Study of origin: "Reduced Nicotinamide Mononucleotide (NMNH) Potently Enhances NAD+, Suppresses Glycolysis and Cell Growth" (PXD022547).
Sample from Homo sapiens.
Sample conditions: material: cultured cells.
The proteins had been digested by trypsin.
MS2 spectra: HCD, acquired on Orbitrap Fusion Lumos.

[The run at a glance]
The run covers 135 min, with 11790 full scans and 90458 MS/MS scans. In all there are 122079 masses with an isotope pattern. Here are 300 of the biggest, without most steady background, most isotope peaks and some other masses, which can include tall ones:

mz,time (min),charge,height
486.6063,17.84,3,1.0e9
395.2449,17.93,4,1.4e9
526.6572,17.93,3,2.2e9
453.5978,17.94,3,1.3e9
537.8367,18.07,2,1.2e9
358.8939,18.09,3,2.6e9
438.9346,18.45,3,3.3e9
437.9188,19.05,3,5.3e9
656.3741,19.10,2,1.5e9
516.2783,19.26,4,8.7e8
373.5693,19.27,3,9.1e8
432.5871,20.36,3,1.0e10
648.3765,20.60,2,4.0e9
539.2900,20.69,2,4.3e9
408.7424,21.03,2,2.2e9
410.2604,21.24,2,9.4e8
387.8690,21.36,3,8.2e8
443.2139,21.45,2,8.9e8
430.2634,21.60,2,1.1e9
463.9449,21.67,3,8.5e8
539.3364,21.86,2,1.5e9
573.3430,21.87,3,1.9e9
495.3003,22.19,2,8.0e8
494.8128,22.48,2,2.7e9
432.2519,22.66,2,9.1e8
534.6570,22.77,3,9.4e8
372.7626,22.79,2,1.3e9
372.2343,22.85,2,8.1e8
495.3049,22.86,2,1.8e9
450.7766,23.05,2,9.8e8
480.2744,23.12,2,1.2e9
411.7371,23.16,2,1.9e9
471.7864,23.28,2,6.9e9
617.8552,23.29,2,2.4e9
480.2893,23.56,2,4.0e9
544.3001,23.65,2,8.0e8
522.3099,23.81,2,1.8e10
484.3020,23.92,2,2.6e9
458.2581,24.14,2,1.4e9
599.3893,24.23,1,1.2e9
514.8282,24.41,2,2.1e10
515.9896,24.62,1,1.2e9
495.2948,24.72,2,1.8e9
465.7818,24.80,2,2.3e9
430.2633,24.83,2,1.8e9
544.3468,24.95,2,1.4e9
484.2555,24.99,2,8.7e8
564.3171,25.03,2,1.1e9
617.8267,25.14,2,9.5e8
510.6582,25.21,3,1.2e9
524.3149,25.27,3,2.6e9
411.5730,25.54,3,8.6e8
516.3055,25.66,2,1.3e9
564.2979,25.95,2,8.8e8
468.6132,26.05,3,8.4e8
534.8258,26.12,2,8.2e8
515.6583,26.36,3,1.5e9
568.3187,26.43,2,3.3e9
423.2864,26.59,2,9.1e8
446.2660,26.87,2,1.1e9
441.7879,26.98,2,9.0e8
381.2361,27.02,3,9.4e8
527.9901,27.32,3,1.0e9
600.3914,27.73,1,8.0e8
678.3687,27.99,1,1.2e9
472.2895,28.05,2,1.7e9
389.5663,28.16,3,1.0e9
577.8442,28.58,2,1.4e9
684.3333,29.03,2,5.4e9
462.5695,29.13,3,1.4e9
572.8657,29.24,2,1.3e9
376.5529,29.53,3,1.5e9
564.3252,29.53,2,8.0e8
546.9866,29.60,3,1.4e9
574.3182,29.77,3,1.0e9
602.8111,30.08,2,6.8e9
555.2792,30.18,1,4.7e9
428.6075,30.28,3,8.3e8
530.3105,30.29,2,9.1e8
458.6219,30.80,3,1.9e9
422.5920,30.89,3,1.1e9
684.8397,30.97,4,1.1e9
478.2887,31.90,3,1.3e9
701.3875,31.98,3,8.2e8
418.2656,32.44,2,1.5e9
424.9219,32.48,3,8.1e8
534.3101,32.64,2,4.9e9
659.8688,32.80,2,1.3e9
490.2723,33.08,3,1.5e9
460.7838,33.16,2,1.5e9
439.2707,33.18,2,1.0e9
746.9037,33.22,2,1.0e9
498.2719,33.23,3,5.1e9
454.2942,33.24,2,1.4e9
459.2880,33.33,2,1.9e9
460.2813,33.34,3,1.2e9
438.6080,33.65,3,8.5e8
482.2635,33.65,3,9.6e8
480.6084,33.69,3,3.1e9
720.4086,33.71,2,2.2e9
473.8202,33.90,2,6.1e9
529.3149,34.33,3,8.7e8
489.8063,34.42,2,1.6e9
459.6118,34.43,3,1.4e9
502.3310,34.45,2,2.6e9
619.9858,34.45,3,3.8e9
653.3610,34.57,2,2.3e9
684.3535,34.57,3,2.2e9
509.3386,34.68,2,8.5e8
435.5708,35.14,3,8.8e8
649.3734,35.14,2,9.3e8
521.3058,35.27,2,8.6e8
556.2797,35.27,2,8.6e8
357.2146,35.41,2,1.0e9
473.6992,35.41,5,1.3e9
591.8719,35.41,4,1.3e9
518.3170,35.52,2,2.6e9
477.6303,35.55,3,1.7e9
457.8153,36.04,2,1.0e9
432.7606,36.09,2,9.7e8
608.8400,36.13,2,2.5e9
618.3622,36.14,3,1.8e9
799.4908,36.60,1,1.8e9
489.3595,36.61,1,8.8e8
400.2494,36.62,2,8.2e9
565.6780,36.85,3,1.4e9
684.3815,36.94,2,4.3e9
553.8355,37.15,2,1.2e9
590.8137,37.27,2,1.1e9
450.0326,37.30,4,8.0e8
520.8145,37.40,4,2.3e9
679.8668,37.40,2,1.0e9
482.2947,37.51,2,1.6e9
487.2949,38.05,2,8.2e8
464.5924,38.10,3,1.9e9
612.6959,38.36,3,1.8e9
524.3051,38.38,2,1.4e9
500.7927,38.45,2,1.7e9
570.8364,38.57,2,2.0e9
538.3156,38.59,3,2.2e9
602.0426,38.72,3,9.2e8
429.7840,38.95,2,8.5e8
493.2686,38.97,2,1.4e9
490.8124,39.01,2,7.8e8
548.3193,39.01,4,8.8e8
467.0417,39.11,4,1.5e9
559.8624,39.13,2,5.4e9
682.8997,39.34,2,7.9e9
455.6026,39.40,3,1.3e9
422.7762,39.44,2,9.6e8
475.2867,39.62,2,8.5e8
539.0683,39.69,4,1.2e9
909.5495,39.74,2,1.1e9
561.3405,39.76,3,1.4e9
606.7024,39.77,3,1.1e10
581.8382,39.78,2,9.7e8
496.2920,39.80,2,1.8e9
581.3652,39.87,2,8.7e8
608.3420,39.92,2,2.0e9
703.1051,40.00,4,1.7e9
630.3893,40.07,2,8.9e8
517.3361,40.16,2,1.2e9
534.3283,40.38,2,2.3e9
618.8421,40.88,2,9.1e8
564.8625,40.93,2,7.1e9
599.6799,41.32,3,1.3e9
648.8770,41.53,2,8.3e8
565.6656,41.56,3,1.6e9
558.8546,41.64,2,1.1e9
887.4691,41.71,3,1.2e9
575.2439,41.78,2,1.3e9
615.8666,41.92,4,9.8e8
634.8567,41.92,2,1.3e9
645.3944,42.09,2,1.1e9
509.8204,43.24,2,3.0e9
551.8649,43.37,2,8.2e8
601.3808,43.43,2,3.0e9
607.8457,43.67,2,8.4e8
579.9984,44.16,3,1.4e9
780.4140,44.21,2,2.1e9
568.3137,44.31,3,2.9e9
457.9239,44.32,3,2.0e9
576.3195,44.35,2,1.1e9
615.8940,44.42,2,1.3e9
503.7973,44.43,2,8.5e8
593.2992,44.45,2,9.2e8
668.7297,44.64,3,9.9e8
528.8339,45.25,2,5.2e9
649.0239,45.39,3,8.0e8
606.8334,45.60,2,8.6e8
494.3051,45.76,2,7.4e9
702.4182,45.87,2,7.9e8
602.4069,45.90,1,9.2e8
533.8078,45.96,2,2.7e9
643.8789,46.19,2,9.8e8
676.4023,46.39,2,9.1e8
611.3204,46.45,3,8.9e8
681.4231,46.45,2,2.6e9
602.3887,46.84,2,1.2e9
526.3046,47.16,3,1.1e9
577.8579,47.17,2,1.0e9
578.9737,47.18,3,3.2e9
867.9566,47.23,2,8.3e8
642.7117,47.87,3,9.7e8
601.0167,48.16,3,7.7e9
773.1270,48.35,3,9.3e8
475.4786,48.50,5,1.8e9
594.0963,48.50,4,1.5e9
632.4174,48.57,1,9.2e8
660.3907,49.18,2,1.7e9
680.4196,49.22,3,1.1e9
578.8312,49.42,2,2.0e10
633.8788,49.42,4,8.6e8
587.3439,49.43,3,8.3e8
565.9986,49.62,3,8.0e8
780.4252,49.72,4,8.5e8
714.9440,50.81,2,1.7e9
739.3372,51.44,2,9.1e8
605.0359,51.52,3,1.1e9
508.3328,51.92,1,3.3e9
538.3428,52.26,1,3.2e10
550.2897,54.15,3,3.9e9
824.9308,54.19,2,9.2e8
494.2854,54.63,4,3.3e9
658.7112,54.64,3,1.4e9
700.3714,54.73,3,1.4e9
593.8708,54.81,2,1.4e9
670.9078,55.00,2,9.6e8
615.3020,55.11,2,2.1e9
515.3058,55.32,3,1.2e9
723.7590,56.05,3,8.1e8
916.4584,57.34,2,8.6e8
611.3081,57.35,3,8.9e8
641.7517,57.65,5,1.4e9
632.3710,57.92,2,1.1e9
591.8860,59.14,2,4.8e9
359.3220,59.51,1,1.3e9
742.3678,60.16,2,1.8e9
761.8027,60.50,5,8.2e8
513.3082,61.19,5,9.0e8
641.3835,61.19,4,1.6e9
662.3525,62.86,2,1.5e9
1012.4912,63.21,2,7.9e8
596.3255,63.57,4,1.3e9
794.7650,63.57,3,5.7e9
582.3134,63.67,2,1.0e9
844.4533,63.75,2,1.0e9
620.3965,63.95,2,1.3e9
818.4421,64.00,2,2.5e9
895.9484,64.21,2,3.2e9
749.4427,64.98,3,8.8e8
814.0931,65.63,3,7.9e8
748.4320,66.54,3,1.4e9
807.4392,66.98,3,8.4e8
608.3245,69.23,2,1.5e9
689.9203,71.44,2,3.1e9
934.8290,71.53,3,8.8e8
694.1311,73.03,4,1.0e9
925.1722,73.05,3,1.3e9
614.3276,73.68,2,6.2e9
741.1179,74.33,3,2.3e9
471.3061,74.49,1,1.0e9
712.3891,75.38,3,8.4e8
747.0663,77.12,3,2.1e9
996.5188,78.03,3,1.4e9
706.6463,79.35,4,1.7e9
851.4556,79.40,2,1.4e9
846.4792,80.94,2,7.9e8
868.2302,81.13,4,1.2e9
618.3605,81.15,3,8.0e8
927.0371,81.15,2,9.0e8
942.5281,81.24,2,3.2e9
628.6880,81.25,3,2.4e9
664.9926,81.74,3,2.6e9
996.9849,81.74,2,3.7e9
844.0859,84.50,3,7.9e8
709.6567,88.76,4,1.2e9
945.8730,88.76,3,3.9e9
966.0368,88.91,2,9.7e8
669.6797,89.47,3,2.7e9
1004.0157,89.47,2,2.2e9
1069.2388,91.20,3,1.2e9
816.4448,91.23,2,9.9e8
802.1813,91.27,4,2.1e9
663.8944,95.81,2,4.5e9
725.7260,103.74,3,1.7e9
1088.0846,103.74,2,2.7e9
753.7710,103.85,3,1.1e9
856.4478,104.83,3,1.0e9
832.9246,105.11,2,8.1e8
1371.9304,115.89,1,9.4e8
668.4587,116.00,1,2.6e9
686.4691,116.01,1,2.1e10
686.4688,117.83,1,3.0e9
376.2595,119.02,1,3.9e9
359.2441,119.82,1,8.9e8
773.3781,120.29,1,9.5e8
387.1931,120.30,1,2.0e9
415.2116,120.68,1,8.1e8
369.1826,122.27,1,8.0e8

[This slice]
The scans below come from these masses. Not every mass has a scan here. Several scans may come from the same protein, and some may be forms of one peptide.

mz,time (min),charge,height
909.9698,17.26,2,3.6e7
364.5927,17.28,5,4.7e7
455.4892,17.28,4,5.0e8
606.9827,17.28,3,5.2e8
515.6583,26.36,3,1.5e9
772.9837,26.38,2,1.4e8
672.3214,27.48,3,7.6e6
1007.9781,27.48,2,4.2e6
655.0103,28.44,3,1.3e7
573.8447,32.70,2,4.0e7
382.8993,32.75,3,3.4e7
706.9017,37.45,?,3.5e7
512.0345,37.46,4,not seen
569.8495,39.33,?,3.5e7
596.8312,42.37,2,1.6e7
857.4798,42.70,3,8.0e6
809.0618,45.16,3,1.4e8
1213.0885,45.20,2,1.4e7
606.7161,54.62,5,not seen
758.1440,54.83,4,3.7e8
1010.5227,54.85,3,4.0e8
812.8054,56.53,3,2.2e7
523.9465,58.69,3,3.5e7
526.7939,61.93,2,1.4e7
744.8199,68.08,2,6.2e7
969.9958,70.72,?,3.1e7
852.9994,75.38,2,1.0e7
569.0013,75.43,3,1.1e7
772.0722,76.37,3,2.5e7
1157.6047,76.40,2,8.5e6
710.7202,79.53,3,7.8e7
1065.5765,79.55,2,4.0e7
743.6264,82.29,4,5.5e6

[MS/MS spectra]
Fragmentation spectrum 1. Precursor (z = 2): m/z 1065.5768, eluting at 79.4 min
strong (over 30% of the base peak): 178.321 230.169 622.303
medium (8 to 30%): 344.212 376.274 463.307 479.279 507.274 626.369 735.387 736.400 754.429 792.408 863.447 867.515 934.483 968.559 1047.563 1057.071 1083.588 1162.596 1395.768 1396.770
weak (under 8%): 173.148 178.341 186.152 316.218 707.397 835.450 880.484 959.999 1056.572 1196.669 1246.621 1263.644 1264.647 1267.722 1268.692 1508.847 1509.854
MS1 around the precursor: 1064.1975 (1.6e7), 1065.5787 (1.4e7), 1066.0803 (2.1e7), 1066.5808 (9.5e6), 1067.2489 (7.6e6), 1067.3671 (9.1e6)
Candidate peptides:
- [+229.1629]-NYDIGAALDTIQYSK[+229.1629] (very high, 99%)
Source protein: Sequestosome-1 (SQSTM1, Q13501)
Ion assignments: intact tag at 230.169, a1 at 316.218, b1 at 344.212, y1 at 376.274, y2 at 463.307, a2 at 479.279, b2 at 507.274, b3 at 622.303, y3 at 626.369, a4 at 707.397, b4 at 735.387, y4 at 754.429, b5 at 792.408, a6 at 835.450, b6 at 863.447, y5 at 867.515, b7 at 934.483, y6 at 968.559, b8 at 1047.563, precursor-H2O^2 at 1056.572, precursor-NH3^2 at 1057.071, y7 at 1083.588, b9 at 1162.596, y8 at 1196.669, b10-NH3 at 1246.621, b10 at 1263.644, b10 13C at 1264.647, y9 at 1267.722, y11 at 1395.768, y11 13C at 1396.770, y12 at 1508.847, y12 13C at 1509.854

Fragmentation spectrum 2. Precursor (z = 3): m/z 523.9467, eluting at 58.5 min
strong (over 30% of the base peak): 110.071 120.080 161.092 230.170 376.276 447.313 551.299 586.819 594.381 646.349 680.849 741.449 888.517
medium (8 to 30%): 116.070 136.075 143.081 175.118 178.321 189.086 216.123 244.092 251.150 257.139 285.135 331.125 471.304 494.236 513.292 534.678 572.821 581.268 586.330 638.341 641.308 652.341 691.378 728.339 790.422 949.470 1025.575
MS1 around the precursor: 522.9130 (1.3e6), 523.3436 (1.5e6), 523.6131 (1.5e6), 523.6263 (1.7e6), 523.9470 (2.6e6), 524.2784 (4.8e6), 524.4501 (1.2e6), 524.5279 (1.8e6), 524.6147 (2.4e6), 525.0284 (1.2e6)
Candidate peptides:
- TSDQIHFFFAK[+229.1629] (very high, 99%)
Source protein: Antithrombin-III (SERPINC1, P01008)
Ion assignments: immonium H at 110.071, immonium F at 120.080, a2 at 161.092, b2 at 189.086, intact tag at 230.170, DQ internal at 244.092, IH internal at 251.150, HF-CO internal at 257.139, HF internal at 285.135, SDQ internal at 331.125, y1 at 376.276, y2 at 447.313, DQIH internal at 494.236, y6^2 at 513.292, y3 at 594.381, y9^2 at 691.378, y4 at 741.449, y5 at 888.517, y6 at 1025.575

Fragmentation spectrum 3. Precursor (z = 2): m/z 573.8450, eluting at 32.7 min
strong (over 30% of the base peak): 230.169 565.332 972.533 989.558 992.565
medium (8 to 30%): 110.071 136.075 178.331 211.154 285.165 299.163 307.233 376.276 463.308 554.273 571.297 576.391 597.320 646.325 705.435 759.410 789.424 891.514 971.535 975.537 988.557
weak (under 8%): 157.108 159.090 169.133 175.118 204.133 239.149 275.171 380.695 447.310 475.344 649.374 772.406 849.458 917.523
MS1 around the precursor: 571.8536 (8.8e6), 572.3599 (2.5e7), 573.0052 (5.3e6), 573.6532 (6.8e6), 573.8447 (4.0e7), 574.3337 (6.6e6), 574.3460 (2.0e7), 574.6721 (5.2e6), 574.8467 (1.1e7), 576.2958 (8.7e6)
Candidate peptides:
- RVWELSK[+229.1629] (very high, 99%)
Source protein: Antithrombin-III (SERPINC1, P01008)
Ion assignments: immonium W at 159.090, intact tag at 230.169, b2-NH3 at 239.149, y1 at 376.276, y2 at 463.308, b4-NH3 at 554.273, precursor-NH3^2 at 565.332, b4 at 571.297, y3 at 576.391, y4 at 705.435, y5 at 891.514

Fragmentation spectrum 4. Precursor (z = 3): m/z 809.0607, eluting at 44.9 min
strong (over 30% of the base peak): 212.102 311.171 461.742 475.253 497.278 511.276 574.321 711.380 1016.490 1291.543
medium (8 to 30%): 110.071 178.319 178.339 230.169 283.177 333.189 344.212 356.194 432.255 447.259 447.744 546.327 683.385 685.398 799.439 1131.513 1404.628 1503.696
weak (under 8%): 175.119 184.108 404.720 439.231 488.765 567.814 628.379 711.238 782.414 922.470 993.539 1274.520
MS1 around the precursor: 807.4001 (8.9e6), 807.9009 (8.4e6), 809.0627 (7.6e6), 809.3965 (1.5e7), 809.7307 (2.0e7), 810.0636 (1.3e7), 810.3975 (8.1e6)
Candidate peptides:
- [+229.1629]-NMVHPNVIC[+57.0215]DGC[+57.0215]NGPVVGTR (very high, 99%)
Source protein: Sequestosome-1 (SQSTM1, Q13501)
Ion assignments: immonium H at 110.071, y1 at 175.119, PN-CO internal at 184.108, PN internal at 212.102, intact tag at 230.169, PNV internal at 311.171, y3 at 333.189, b1 at 344.212, b4^2 at 356.194, b5^2 at 404.720, y4 at 432.255, a2 at 447.259, b6^2 at 461.742, b2 at 475.253, b7^2 at 511.276, a3 at 546.327, b8^2 at 567.814, b3 at 574.321, y6 at 628.379, a4 at 683.385, y7 at 685.398, b4 at 711.380, y8-NH3 at 782.414, y8 at 799.439, b6 at 922.470, y10 at 1016.490, y11 at 1131.513, y12-NH3 at 1274.520, y12 at 1291.543, y13 at 1404.628, y14 at 1503.696

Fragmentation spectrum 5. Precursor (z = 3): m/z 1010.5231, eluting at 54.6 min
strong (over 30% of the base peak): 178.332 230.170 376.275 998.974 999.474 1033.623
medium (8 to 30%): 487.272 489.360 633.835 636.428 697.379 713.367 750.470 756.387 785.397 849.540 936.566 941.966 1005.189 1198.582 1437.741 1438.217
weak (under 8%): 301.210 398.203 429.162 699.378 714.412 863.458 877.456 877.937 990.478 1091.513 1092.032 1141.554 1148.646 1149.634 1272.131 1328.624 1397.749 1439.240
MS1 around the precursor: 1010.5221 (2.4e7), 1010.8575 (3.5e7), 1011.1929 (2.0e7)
Candidate peptides:
- [+229.1629]-AGEARPGPTAESASGPSEDPSVNFLK[+229.1629] (very high, 99%)
Source protein: Sequestosome-1 (SQSTM1, Q13501)
Ion assignments: intact tag at 230.170, b1 at 301.210, y1 at 376.275, PSVN internal at 398.203, PSED internal at 429.162, b3 at 487.272, y2 at 489.360, b11^2 at 633.835, y3 at 636.428, b5-NH3 at 697.379, b5 at 714.412, y4 at 750.470, b14^2 at 756.387, y5 at 849.540, y6 at 936.566, b19^2 at 998.974, y7 at 1033.623, y8 at 1148.646

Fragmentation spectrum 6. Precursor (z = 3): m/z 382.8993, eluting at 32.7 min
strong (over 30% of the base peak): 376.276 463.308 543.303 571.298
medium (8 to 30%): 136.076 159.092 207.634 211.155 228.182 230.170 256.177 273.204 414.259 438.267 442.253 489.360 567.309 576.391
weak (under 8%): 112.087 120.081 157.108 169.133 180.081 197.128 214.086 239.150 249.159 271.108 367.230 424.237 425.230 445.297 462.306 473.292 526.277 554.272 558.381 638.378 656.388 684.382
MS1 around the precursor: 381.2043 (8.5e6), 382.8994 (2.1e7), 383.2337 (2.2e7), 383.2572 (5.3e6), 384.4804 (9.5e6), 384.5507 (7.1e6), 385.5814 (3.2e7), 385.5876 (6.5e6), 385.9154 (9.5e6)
The same neutral mass as scan 3, at another charge and at about the same time. The peaks in common include that scan's b4, y1, y2 and y3.
Candidate peptides:
- RVWELSK[+229.1629] (very high, 99%)
Source protein: Antithrombin-III (SERPINC1, P01008)
Ion assignments: immonium R-NH3 at 112.087, b2-NH3^2 at 120.081, immonium W at 159.092, a2 at 228.182, intact tag at 230.170, b2-NH3 at 239.150, b2 at 256.177, y1 at 376.276, a3 at 414.259, b3-NH3 at 425.230, b3 at 442.253, y2-H2O at 445.297, y2 at 463.308, a4 at 543.303, b4-NH3 at 554.272, y3-H2O at 558.381, b4 at 571.298, y3 at 576.391, a5 at 656.388, b5 at 684.382

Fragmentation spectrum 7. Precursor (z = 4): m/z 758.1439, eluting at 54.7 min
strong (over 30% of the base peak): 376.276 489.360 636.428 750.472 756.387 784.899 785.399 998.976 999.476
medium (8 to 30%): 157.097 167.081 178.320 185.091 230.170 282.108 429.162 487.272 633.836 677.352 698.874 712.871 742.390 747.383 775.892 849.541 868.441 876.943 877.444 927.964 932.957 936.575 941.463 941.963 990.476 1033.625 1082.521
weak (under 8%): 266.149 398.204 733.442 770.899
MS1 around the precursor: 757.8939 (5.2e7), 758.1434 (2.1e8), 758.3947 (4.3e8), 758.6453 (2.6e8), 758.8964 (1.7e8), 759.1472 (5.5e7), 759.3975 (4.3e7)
Same neutral mass as scan 5, at another charge and at about the same time. Shared peaks include that scan's b19^2, y1, y2, y3, y4, y5, y6 and y7.
Candidate peptides:
- [+229.1629]-AGEARPGPTAESASGPSEDPSVNFLK[+229.1629] (very high, 99%)
Source protein: Sequestosome-1 (SQSTM1, Q13501)
Ion assignments: PS-CO internal at 157.097, PS-H2O internal at 167.081, PS internal at 185.091, intact tag at 230.170, y1 at 376.276, PSVN internal at 398.204, PSED internal at 429.162, b3 at 487.272, y2 at 489.360, b11^2 at 633.836, y3 at 636.428, b12^2 at 677.352, b13^2 at 712.871, y4-NH3 at 733.442, b14-H2O^2 at 747.383, y4 at 750.472, b14^2 at 756.387, b15-H2O^2 at 775.892, b15^2 at 784.899, b15^2 13C at 785.399, y5 at 849.541, b17^2 at 876.943, b17^2 13C at 877.444, b18-NH3^2 at 932.957, y6 at 936.575, b18^2 at 941.463, b18^2 13C at 941.963, b19^2 at 998.976, b19^2 13C at 999.476, y7 at 1033.625

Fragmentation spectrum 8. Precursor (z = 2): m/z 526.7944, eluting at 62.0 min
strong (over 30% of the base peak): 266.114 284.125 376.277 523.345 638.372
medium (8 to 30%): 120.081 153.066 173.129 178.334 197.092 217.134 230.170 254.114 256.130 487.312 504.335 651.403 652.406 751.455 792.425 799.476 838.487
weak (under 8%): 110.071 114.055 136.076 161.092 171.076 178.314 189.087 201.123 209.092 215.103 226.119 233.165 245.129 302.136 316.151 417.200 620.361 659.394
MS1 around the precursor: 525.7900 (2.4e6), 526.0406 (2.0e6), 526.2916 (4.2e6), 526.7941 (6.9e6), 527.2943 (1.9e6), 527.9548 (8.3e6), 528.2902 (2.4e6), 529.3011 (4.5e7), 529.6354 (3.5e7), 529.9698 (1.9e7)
Candidate peptides:
- [+42.0106]-ATSLDFK[+229.1629] (very high, 99%)
Source protein: NTF2-related export protein 2 (NXT2, Q9NPJ8)
Ion assignments: b1 at 114.055, immonium F at 120.081, TS-CO internal at 161.092, TS-H2O internal at 171.076, SL-CO internal at 173.129, TS internal at 189.087, b2-H2O at 197.092, SL internal at 201.123, b2 at 215.103, intact tag at 230.170, b3-H2O at 284.125, b3 at 302.136, SLD internal at 316.151, y1 at 376.277, TSLD internal at 417.200, y2 at 523.345, y3-H2O at 620.361, y3 at 638.372, y4 at 751.455, y5 at 838.487

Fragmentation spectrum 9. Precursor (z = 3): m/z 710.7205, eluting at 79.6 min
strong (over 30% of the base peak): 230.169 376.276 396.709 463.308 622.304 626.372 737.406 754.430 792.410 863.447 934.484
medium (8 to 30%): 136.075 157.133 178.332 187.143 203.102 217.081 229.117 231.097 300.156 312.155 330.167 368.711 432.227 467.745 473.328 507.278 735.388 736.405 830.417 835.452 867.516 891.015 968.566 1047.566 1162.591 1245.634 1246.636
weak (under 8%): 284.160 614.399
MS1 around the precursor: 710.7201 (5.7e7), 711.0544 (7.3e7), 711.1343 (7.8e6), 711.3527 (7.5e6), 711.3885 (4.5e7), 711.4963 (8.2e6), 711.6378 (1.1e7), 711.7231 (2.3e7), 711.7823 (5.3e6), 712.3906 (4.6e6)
The same neutral mass as scan 1, at another charge and at about the same time. Shared peaks include scan 1's b8, b9, y1, y2, y3, y4, y5 and y6.
Candidate peptides:
- [+229.1629]-NYDIGAALDTIQYSK[+229.1629] (very high, 99%)
Source protein: Sequestosome-1 (SQSTM1, Q13501)
Ion assignments: immonium Y at 136.075, DT internal at 217.081, DI internal at 229.117, intact tag at 230.169, ALD internal at 300.156, LDT-H2O internal at 312.155, LDT internal at 330.167, y4-H2O^2 at 368.711, y1 at 376.276, y2 at 463.308, b2 at 507.278, b3 at 622.304, y3 at 626.372, b4 at 735.388, y4-NH3 at 737.406, y4 at 754.430, b5 at 792.410, a6 at 835.452, b6 at 863.447, y5 at 867.516, b7 at 934.484, y6 at 968.566, b8 at 1047.566, b9 at 1162.591, b10-H2O at 1245.634, b10-H2O 13C at 1246.636

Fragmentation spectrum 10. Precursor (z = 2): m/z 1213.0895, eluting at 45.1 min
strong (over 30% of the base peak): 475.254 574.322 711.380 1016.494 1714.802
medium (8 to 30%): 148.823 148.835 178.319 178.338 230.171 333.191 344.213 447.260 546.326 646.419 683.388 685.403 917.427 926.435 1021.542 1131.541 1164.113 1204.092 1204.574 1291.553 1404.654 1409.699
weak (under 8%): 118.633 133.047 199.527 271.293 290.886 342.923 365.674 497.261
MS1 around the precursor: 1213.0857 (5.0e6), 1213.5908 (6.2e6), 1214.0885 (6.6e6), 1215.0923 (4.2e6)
The same neutral mass as scan 4, at another charge and at about the same time. Recurring here: scan 4's b1, b2, b3, b4, y3, y7, y10 and y12.
Candidate peptides:
- [+229.1629]-NMVHPNVIC[+57.0215]DGC[+57.0215]NGPVVGTR (very high, 99%)
Source protein: Sequestosome-1 (SQSTM1, Q13501)
Ion assignments: intact tag at 230.171, y3 at 333.191, b1 at 344.213, a2 at 447.260, b2 at 475.254, a3 at 546.326, b3 at 574.322, a4 at 683.388, y7 at 685.403, b4 at 711.380, y17-H2O^2 at 917.427, y17^2 at 926.435, y10 at 1016.494, b7 at 1021.542, precursor-H2O^2 at 1204.092, precursor-NH3^2 at 1204.574, y12 at 1291.553, b10 at 1409.699, y16 at 1714.802

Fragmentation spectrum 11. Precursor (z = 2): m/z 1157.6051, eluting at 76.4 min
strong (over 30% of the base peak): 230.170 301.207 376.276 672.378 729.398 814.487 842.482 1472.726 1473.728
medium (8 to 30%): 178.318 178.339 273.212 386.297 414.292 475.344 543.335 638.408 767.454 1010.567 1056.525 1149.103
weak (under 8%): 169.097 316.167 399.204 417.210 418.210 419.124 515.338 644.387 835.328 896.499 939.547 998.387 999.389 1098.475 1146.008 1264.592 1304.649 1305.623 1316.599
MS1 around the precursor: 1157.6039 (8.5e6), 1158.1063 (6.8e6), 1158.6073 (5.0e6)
Candidate peptides:
- [+229.1629]-AIEEGIPAFTC[+57.0215]EEYVK[+229.1629] (very high, 99%)
Source protein: Exosome complex exonuclease RRP44 (DIS3, Q9Y2L1)
Ion assignments: PA internal at 169.097, intact tag at 230.170, a1 at 273.212, b1 at 301.207, PAF internal at 316.167, y1 at 376.276, a2 at 386.297, b2 at 414.292, PAFT internal at 417.210, C[+57.0215]EE internal at 419.124, y2 at 475.344, a3 at 515.338, b3 at 543.335, y3 at 638.408, a4 at 644.387, b4 at 672.378, b5 at 729.398, y4 at 767.454, a6 at 814.487, b6 at 842.482, y5 at 896.499, b8 at 1010.567, y6 at 1056.525, precursor-NH3^2 at 1149.103, y8 at 1304.649, y10 at 1472.726, y10 13C at 1473.728

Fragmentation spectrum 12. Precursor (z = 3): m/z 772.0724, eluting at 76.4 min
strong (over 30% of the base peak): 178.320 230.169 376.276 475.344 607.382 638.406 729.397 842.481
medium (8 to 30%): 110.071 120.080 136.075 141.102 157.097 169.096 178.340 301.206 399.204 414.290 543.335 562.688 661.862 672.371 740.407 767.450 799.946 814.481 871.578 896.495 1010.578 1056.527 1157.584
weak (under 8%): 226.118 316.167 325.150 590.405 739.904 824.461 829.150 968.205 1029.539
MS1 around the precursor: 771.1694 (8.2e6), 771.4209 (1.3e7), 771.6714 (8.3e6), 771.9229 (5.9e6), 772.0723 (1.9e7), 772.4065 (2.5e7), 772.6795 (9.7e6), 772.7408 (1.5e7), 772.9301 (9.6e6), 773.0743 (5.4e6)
Same neutral mass as scan 11, at another charge and at about the same time. Shared peaks include that scan's b6, b8, y1, y2, y3, y4, y5 and y6.
Candidate peptides:
- [+229.1629]-AIEEGIPAFTC[+57.0215]EEYVK[+229.1629] (very high, 99%)
Source protein: Exosome complex exonuclease RRP44 (DIS3, Q9Y2L1)
Ion assignments: immonium F at 120.080, immonium Y at 136.075, PA-CO internal at 141.102, PA internal at 169.096, intact tag at 230.169, b1 at 301.206, PAF internal at 316.167, y1 at 376.276, b2 at 414.290, y2 at 475.344, b3 at 543.335, y3 at 638.406, b4 at 672.371, b5 at 729.397, y4 at 767.450, a6 at 814.481, b6-H2O at 824.461, b6 at 842.481, y5 at 896.495, b8 at 1010.578, y6 at 1056.527, y7 at 1157.584

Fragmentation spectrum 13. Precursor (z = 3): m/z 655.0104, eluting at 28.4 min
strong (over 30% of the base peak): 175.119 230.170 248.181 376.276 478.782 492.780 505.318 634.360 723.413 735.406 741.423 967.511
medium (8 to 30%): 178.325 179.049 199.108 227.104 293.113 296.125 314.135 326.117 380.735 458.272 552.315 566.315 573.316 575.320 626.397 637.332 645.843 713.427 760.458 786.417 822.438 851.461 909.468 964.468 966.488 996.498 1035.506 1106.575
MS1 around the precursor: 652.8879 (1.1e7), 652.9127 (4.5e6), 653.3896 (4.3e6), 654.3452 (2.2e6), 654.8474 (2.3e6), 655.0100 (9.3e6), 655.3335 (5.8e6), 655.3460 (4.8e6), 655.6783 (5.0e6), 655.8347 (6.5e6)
Candidate peptides:
- SRLTPVSPESSSTEEK[+229.1629] (very high, 99%)
Source protein: Sequestosome-1 (SQSTM1, Q13501)
Ion assignments: intact tag at 230.170, SPE-H2O internal at 296.125, SPE internal at 314.135, y1 at 376.276, b4 at 458.272, y2 at 505.318, y3 at 634.360, a7 at 713.427, b7-H2O at 723.413, y4 at 735.406, b7 at 741.423, y5 at 822.438, y6 at 909.468, b9 at 967.511, y7 at 996.498

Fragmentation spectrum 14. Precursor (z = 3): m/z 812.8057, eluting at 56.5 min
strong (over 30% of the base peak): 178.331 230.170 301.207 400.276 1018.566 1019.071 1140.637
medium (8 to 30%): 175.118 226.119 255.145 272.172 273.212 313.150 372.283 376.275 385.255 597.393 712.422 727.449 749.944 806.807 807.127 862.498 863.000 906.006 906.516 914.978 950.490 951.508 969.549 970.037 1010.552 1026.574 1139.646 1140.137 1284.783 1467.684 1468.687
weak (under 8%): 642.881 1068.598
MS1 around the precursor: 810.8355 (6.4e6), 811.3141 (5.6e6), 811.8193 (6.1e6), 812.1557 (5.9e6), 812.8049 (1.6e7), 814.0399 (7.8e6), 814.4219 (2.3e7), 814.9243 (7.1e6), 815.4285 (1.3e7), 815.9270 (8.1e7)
Candidate peptides:
- [+229.1629]-AVPQSPENVAK[+229.1629]ETQILPR at M+1 (very high, 98%)
Source protein: Intermembrane lipid transfer protein VPS13C (VPS13C, Q709C8)
Ion assignments: y1 at 175.118, PQ internal at 226.119, intact tag at 230.170, y2-NH3 at 255.145, y2 at 272.172, a1 at 273.212, b1 at 301.207, PQS internal at 313.150, a2 at 372.283, y3 at 385.255, b2 at 400.276, b5 at 712.422, y6 at 727.449, precursor-NH3^3 at 806.807, y13^2 at 862.498, y13^2 13C at 863.000, y14^2 at 906.006, b14^2 at 969.549, y15^2 at 970.037, y16^2 at 1018.566, y16^2 13C at 1019.071, y9 at 1284.783

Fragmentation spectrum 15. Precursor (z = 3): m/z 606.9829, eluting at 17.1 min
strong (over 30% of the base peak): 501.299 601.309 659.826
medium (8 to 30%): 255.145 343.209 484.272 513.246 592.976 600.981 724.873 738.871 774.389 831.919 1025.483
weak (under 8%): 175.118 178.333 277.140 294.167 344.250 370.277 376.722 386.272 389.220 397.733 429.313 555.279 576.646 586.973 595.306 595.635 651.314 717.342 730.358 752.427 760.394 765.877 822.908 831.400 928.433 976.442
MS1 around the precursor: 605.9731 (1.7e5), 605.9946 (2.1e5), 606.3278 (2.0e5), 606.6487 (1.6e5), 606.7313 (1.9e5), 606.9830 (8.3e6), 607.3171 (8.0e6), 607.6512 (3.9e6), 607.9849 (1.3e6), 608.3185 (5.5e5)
Candidate peptides:
- [+229.1629]-RDHRPPC[+57.0215]AQEAPR (very high, 99%)
Source protein: Sequestosome-1 (SQSTM1, Q13501)
Ion assignments: y1 at 175.118, y2-NH3 at 255.145, HR internal at 294.167, y3 at 343.209, b1 at 386.272, b4-NH3^2 at 389.220, b4^2 at 397.733, b2-NH3 at 484.272, b2 at 501.299, y9^2 at 513.246, precursor-H2O^3 at 600.981, precursor-NH3^3 at 601.309, y11-NH3^2 at 651.314, y11^2 at 659.826, y12^2 at 717.342, b10-NH3^2 at 730.358, b10^2 at 738.871, b11-NH3^2 at 765.877, b11^2 at 774.389, b12^2 at 822.908, y8 at 928.433, y9 at 1025.483

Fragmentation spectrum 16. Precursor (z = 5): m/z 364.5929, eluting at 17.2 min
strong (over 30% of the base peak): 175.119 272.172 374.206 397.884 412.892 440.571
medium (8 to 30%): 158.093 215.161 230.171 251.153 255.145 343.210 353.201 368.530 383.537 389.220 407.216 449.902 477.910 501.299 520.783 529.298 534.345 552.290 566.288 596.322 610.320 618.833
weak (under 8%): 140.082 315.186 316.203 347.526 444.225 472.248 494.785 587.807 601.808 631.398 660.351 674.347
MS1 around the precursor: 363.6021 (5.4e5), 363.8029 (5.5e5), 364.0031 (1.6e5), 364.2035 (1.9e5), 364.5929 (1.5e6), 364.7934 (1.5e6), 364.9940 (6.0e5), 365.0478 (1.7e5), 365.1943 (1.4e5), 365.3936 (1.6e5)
Same neutral mass as scan 15, in a different charge state and at about the same time. Recurring here: scan 15's b2, y1 and y3.
Candidate peptides:
- [+229.1629]-RDHRPPC[+57.0215]AQEAPR (very high, 99%)
Source protein: Sequestosome-1 (SQSTM1, Q13501)
Ion assignments: y1-NH3 at 158.093, y1 at 175.119, intact tag at 230.171, b2^2 at 251.153, y2-NH3 at 255.145, y2 at 272.172, y3 at 343.210, b7^3 at 383.537, b4-NH3^2 at 389.220, b8^3 at 407.216, b9^3 at 449.902, y4 at 472.248, b6^2 at 494.785, b2 at 501.299, b7-NH3^2 at 566.288, b8-NH3^2 at 601.808, b8^2 at 610.320, b9^2 at 674.347

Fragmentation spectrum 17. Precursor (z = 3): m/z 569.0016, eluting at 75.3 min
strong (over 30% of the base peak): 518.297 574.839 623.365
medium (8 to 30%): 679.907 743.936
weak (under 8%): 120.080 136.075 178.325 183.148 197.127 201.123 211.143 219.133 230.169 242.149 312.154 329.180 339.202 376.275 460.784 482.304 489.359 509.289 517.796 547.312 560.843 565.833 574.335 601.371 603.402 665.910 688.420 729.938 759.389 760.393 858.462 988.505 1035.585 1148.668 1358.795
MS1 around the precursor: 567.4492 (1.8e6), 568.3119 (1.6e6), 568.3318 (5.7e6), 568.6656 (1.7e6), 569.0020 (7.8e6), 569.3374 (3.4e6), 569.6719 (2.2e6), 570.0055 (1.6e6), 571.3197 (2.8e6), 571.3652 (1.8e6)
Candidate peptides:
- [+229.1629]-K[+229.1629]FGEDLPIQLS (very high, 99%)
Source protein: Exonuclease 3'-5' domain-containing protein 2 (EXD2, Q9NVH0)
Ion assignments: immonium F at 120.080, LP-CO internal at 183.148, y2-H2O at 201.123, LP internal at 211.143, y2 at 219.133, intact tag at 230.169, IQ internal at 242.149, y3-H2O at 329.180, PIQ internal at 339.202, b4^2 at 460.784, b5-H2O^2 at 509.289, b5^2 at 518.297, b6-H2O^2 at 565.833, b6^2 at 574.839, b7^2 at 623.365, b8^2 at 679.907, b9^2 at 743.936, b5 at 1035.585, b6 at 1148.668, b8 at 1358.795
Probable co-eluting peptide: [+229.1629]-VSMPDVELNLK[+229.1629] (3+), giving y1 at 376.275, y2 at 489.359, b3 at 547.312, y3 at 603.402, b5 at 759.389, b6 at 858.462

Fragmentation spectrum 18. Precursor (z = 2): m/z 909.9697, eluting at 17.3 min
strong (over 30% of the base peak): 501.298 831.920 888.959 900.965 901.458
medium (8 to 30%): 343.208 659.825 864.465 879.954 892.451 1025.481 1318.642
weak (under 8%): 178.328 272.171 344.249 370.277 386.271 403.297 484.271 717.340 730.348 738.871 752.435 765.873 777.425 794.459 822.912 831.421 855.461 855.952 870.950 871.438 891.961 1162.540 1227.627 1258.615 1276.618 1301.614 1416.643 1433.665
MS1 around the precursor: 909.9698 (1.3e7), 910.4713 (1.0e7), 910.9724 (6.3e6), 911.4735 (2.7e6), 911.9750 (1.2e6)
Same neutral mass as scan 15, in a different charge state and at about the same time. Recurring here: that scan's b1, b2, b10^2, b12^2, y3, y9, y11^2 and y12^2.
Candidate peptides:
- [+229.1629]-RDHRPPC[+57.0215]AQEAPR (very high, 99%)
Source protein: Sequestosome-1 (SQSTM1, Q13501)
Ion assignments: y2 at 272.171, y3 at 343.208, b1 at 386.271, b2-NH3 at 484.271, b2 at 501.298, y11^2 at 659.825, y12^2 at 717.340, b10^2 at 738.871, b11-NH3^2 at 765.873, b4-NH3 at 777.425, b4 at 794.459, b12^2 at 822.912, precursor-H2O^2 at 900.965, precursor-NH3^2 at 901.458, y9 at 1025.481, y11-NH3 at 1301.614, y11 at 1318.642, y12-NH3 at 1416.643, y12 at 1433.665

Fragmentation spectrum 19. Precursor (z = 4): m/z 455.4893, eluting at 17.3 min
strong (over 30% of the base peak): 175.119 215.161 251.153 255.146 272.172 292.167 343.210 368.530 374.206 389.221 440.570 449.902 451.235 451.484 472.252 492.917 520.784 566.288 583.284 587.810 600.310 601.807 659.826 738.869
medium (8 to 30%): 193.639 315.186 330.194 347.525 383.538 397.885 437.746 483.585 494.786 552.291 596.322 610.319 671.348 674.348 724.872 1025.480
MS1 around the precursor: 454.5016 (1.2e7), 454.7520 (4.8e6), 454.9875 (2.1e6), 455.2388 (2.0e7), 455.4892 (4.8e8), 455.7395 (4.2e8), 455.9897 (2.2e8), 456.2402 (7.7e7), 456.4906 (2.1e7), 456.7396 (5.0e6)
The same neutral mass as scan 16, at another charge and at about the same time. Recurring here: that scan's b7^3, b8^2, b9^2, b9^3, y1, y2, y3 and y4.
Candidate peptides:
- [+229.1629]-RDHRPPC[+57.0215]AQEAPR (very high, 99%)
Source protein: Sequestosome-1 (SQSTM1, Q13501)
Ion assignments: y1 at 175.119, b1^2 at 193.639, b2^2 at 251.153, y2-NH3 at 255.146, y2 at 272.172, b6^3 at 330.194, y3 at 343.210, b7^3 at 383.538, b4-NH3^2 at 389.221, b5-NH3^2 at 437.746, b9^3 at 449.902, precursor-NH3^4 at 451.235, precursor-NH3^4 13C at 451.484, y4 at 472.252, b10^3 at 492.917, b6^2 at 494.786, b7-NH3^2 at 566.288, y5-NH3 at 583.284, y5 at 600.310, b8-NH3^2 at 601.807, b8^2 at 610.319, y11^2 at 659.826, y6 at 671.348, b9^2 at 674.348, b10^2 at 738.869, y9 at 1025.480

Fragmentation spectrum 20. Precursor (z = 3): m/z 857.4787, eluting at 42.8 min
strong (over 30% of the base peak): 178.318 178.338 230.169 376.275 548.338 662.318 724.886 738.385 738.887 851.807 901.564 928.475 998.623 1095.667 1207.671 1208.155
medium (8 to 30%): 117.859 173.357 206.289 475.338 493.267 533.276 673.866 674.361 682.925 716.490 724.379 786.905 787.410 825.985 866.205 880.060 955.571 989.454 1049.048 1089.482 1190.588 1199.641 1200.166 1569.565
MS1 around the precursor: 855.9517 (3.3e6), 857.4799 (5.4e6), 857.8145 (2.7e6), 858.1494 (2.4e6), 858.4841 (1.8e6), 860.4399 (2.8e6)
Candidate peptides:
- [+229.1629]-SSEEPTEK[+229.1629]EPPGQLQVK[+229.1629] (very high, 99%)
Source protein: Cip1-interacting zinc finger protein (CIZ1, Q9ULV3)
Ion assignments: intact tag at 230.169, y1 at 376.275, y2 at 475.338, b3 at 533.276, y8^2 at 548.338, b4 at 662.318, b8^2 at 673.866, y4 at 716.490, b9^2 at 738.385, b9^2 13C at 738.887, b10^2 at 786.905, b10^2 13C at 787.410, precursor-NH3^3 at 851.807, y6 at 901.564, b7 at 989.454, y7 at 998.623, y8 at 1095.667, y9-NH3 at 1207.671

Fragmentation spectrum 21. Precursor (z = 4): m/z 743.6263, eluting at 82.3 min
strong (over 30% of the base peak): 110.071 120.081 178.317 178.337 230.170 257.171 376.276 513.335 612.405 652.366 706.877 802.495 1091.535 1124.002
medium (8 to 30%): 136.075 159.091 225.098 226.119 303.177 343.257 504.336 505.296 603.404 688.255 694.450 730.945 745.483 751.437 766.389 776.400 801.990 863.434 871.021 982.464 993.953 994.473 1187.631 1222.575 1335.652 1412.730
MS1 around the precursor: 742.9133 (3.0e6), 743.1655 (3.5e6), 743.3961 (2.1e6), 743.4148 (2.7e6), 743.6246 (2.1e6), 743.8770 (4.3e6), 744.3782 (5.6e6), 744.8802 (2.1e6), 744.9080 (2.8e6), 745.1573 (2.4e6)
Candidate peptides:
- [+229.1629]-IC[+57.0215]SWSLDMLSHPQDSMELVHK[+229.1629] (very high, 99%)
Source protein: Cytoplasmic dynein 1 intermediate chain 2 (DYNC1I2, Q13409)
Ion assignments: immonium H at 110.071, immonium W at 159.091, SH internal at 225.098, PQ internal at 226.119, intact tag at 230.170, y2^2 at 257.171, b1 at 343.257, y1 at 376.276, y2 at 513.335, y3 at 612.405, PQDSME internal at 688.255, y10^2 at 706.877, y11-H2O^2 at 766.389, b4 at 776.400, b5 at 863.434, b15^2 at 993.953, b7 at 1091.535, b17^2 at 1124.002, y8 at 1187.631, b8 at 1222.575, b9 at 1335.652, y10 at 1412.730

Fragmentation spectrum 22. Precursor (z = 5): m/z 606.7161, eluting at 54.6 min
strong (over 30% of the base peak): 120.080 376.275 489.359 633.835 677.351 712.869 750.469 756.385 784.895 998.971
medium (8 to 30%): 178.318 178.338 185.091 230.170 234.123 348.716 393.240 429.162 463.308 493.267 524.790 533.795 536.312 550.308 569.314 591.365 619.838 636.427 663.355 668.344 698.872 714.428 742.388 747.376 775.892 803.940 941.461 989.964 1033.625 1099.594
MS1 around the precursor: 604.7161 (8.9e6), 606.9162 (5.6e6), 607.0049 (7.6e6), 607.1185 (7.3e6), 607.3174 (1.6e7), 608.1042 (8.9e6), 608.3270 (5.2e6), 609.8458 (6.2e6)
The same neutral mass as scan 7, in a different charge state and at about the same time. Shared peaks include scan 7's b15^2, b18^2, b19^2, y1, y2, y3, y4 and y7.
Candidate peptides:
- [+229.1629]-AGEARPGPTAESASGPSEDPSVNFLK[+229.1629] (very high, 99%)
Source protein: Sequestosome-1 (SQSTM1, Q13501)
Ion assignments: immonium F at 120.080, PS internal at 185.091, intact tag at 230.170, y1 at 376.275, PSED internal at 429.162, y2 at 489.359, b9-H2O^2 at 524.790, b9^2 at 533.795, b10^2 at 569.314, b11^2 at 633.835, y3 at 636.427, b12-H2O^2 at 668.344, b12^2 at 677.351, b13^2 at 712.869, b14-H2O^2 at 747.376, y4 at 750.469, b14^2 at 756.385, b15-H2O^2 at 775.892, b15^2 at 784.895, b18^2 at 941.461, b19-H2O^2 at 989.964, b19^2 at 998.971, y7 at 1033.625

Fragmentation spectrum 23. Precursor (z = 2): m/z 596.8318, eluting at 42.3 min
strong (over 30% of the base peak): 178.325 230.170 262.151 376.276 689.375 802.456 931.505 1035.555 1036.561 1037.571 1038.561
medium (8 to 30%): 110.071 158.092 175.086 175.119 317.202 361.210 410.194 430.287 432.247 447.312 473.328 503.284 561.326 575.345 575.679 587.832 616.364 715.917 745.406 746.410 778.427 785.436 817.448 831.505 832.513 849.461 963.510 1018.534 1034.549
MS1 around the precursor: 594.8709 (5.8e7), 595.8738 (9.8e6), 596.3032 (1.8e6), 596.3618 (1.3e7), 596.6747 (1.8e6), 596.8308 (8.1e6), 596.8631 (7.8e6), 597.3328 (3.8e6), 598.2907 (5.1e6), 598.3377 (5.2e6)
Candidate peptides:
- [+229.1629]-SLMQLESR (very high, 99%)
Source protein: Exonuclease 3'-5' domain-containing protein 2 (EXD2, Q9NVH0)
Ion assignments: y1-NH3 at 158.092, y1 at 175.119, intact tag at 230.170, y2 at 262.151, b1 at 317.202, b2 at 430.287, b3 at 561.326, precursor-H2O^2 at 587.832, b4 at 689.375, b5-NH3 at 785.436, b5 at 802.456, b6 at 931.505, b7 at 1018.534

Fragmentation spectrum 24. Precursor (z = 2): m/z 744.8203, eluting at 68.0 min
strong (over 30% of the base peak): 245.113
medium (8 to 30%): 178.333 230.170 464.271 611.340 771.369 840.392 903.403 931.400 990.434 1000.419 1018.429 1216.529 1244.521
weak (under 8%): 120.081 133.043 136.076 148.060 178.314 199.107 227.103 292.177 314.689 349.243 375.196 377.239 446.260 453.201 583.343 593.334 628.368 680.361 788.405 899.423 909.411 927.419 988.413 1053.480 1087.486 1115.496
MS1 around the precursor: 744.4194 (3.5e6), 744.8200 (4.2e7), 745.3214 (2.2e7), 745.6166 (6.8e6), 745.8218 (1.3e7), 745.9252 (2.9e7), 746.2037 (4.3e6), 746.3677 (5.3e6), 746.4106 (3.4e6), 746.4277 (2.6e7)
Candidate peptides:
- [+229.1629]-FSFC[+57.0215]C[+57.0215]SPEPE (very high, 99%)
Source protein: Sequestosome-1 (SQSTM1, Q13501)
Ion assignments: immonium F at 120.081, immonium C(cam) at 133.043, y1 at 148.060, y2-H2O at 227.103, intact tag at 230.170, y2 at 245.113, a1 at 349.243, b1 at 377.239, b2-H2O at 446.260, y4-H2O at 453.201, b2 at 464.271, a3 at 583.343, b3-H2O at 593.334, b3 at 611.340, b4 at 771.369, a5 at 903.403, b5 at 931.400, a6 at 990.434, b6-H2O at 1000.419, b6 at 1018.429, a8 at 1216.529, b8 at 1244.521

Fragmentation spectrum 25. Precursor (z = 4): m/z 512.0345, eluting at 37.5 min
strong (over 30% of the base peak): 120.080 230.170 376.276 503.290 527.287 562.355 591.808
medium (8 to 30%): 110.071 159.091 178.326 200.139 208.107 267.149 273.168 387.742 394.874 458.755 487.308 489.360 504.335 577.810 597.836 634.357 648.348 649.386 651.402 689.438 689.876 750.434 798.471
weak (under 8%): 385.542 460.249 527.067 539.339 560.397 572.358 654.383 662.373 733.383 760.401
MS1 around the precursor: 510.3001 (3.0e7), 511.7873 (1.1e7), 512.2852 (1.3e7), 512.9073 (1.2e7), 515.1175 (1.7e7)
Candidate peptides:
- [+229.1629]-VSAGTDRHELTSWK[+229.1629] (very high, 99%)
Source protein: Cotranscriptional regulator ARB2A (ARB2A, Q8WUF8)
Ion assignments: immonium H at 110.071, immonium W at 159.091, intact tag at 230.170, y2-NH3^2 at 273.168, y1 at 376.276, b9^3 at 394.874, b7^2 at 458.755, b3 at 487.308, b8^2 at 527.287, y2 at 562.355, b9^2 at 591.808, y8-H2O^2 at 634.357, b10^2 at 648.348, y3 at 649.386, b12-H2O^2 at 733.383, y4 at 750.434, b6 at 760.401

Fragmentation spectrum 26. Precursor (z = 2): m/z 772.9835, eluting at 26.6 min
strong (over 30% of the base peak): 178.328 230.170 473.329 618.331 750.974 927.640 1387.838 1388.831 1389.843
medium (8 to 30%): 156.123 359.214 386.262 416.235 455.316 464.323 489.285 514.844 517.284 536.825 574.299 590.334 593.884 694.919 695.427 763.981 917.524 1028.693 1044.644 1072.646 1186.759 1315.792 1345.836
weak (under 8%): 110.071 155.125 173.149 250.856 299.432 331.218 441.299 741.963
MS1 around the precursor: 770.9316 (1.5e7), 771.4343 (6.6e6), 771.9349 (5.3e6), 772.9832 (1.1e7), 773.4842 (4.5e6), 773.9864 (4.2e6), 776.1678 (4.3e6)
Candidate peptides:
- [+229.1629]-EGTTPK[+229.1629]PK[+229.1629] (very high, 99%)
Source protein: Large ribosomal subunit protein eL37 (RPL37, P61927)
Ion assignments: intact tag at 230.170, a1 at 331.218, b1 at 359.214, b2 at 416.235, y2-H2O at 455.316, y4^2 at 464.323, y2 at 473.329, a3 at 489.285, y5^2 at 514.844, b3 at 517.284, b6^2 at 536.825, a4 at 590.334, y7^2 at 593.884, b4 at 618.331, precursor-H2O^2 at 763.981, y4 at 927.640, y5 at 1028.693, a6 at 1044.644, b6 at 1072.646, y7 at 1186.759

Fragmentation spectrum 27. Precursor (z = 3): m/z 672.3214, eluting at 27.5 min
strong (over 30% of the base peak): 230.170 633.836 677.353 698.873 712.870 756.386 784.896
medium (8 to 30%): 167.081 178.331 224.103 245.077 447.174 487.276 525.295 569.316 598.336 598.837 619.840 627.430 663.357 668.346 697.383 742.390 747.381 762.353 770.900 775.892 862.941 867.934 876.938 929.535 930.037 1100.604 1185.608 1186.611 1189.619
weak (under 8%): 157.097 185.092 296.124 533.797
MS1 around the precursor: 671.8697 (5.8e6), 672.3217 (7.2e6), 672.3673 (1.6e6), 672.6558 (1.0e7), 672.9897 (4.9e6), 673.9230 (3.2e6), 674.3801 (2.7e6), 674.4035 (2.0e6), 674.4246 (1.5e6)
Against scan 22, the neutral mass is about 1014.60 Da lighter. Shared peaks include scan 22's b9^2, b10^2, b11^2, b12^2, b13^2, b14^2 and b15^2.
Candidate peptides:
- [+229.1629]-AGEARPGPTAESASGPSED (very high, 99%)
Source protein: Sequestosome-1 (SQSTM1, Q13501)
Ion assignments: PS-CO internal at 157.097, PS-H2O internal at 167.081, PS internal at 185.092, intact tag at 230.170, y2-H2O at 245.077, y4 at 447.174, b3 at 487.276, b9^2 at 533.797, b10^2 at 569.316, b11^2 at 633.836, b12-H2O^2 at 668.346, b12^2 at 677.353, b5-NH3 at 697.383, b13^2 at 712.870, b14-H2O^2 at 747.381, b14^2 at 756.386, b15-H2O^2 at 775.892, b15^2 at 784.896, b17-H2O^2 at 867.934, b17^2 at 876.938

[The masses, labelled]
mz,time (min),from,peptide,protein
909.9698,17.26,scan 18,[+229.1629]-RDHRPPC[+57.0215]AQEAPR,SQSTM1
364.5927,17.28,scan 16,[+229.1629]-RDHRPPC[+57.0215]AQEAPR,SQSTM1
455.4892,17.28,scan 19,[+229.1629]-RDHRPPC[+57.0215]AQEAPR,SQSTM1
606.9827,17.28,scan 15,[+229.1629]-RDHRPPC[+57.0215]AQEAPR,SQSTM1
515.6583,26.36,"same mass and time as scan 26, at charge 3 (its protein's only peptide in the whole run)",[+229.1629]-EGTTPK[+229.1629]PK[+229.1629],RPL37 (rests on one peptide)
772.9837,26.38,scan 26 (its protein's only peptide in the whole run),[+229.1629]-EGTTPK[+229.1629]PK[+229.1629],RPL37 (rests on one peptide)
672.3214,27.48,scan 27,[+229.1629]-AGEARPGPTAESASGPSED,SQSTM1
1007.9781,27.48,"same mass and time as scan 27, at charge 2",[+229.1629]-AGEARPGPTAESASGPSED,SQSTM1
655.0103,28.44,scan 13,SRLTPVSPESSSTEEK[+229.1629],SQSTM1
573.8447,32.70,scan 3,RVWELSK[+229.1629],SERPINC1
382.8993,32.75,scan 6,RVWELSK[+229.1629],SERPINC1
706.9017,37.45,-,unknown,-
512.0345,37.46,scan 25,[+229.1629]-VSAGTDRHELTSWK[+229.1629],ARB2A
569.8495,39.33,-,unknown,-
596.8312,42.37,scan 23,[+229.1629]-SLMQLESR,EXD2
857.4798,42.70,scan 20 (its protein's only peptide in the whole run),[+229.1629]-SSEEPTEK[+229.1629]EPPGQLQVK[+229.1629],CIZ1 (rests on one peptide)
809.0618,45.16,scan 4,[+229.1629]-NMVHPNVIC[+57.0215]DGC[+57.0215]NGPVVGTR,SQSTM1
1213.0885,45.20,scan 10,[+229.1629]-NMVHPNVIC[+57.0215]DGC[+57.0215]NGPVVGTR,SQSTM1
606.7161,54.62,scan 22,[+229.1629]-AGEARPGPTAESASGPSEDPSVNFLK[+229.1629],SQSTM1
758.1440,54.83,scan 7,[+229.1629]-AGEARPGPTAESASGPSEDPSVNFLK[+229.1629],SQSTM1
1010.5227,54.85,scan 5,[+229.1629]-AGEARPGPTAESASGPSEDPSVNFLK[+229.1629],SQSTM1
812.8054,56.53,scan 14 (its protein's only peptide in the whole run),[+229.1629]-AVPQSPENVAK[+229.1629]ETQILPR at M+1,VPS13C (rests on one peptide)
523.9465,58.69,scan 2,TSDQIHFFFAK[+229.1629],SERPINC1
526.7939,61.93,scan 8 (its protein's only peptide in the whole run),[+42.0106]-ATSLDFK[+229.1629],NXT2 (rests on one peptide)
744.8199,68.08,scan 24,[+229.1629]-FSFC[+57.0215]C[+57.0215]SPEPE,SQSTM1
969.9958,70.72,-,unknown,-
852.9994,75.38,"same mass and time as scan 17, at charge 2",[+229.1629]-K[+229.1629]FGEDLPIQLS,EXD2
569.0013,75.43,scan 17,[+229.1629]-K[+229.1629]FGEDLPIQLS,EXD2
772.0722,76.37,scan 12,[+229.1629]-AIEEGIPAFTC[+57.0215]EEYVK[+229.1629],DIS3
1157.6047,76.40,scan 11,[+229.1629]-AIEEGIPAFTC[+57.0215]EEYVK[+229.1629],DIS3
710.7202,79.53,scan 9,[+229.1629]-NYDIGAALDTIQYSK[+229.1629],SQSTM1
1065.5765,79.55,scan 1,[+229.1629]-NYDIGAALDTIQYSK[+229.1629],SQSTM1
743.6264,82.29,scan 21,[+229.1629]-IC[+57.0215]SWSLDMLSHPQDSMELVHK[+229.1629],DYNC1I2

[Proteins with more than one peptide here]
- Scans 1, 4, 5, 7, 9, 10, 13, 15, 16, 18, 19, 22, 24 and 27: 7 peptides of Sequestosome-1 (SQSTM1, Q13501). These scans cover residues 23-32, 107-139, 213-238, 266-281 and 421-435 of its 440 residues.
- Scans 2, 3 and 6: 2 peptides of Antithrombin-III (SERPINC1, P01008). These scans cover residues 79-85 and 147-157 of its 464 residues.
- Scans 17 and 23: 2 peptides of Exonuclease 3'-5' domain-containing protein 2 (EXD2, Q9NVH0). These scans cover residues 574-581 and 611-621 of its 621 residues.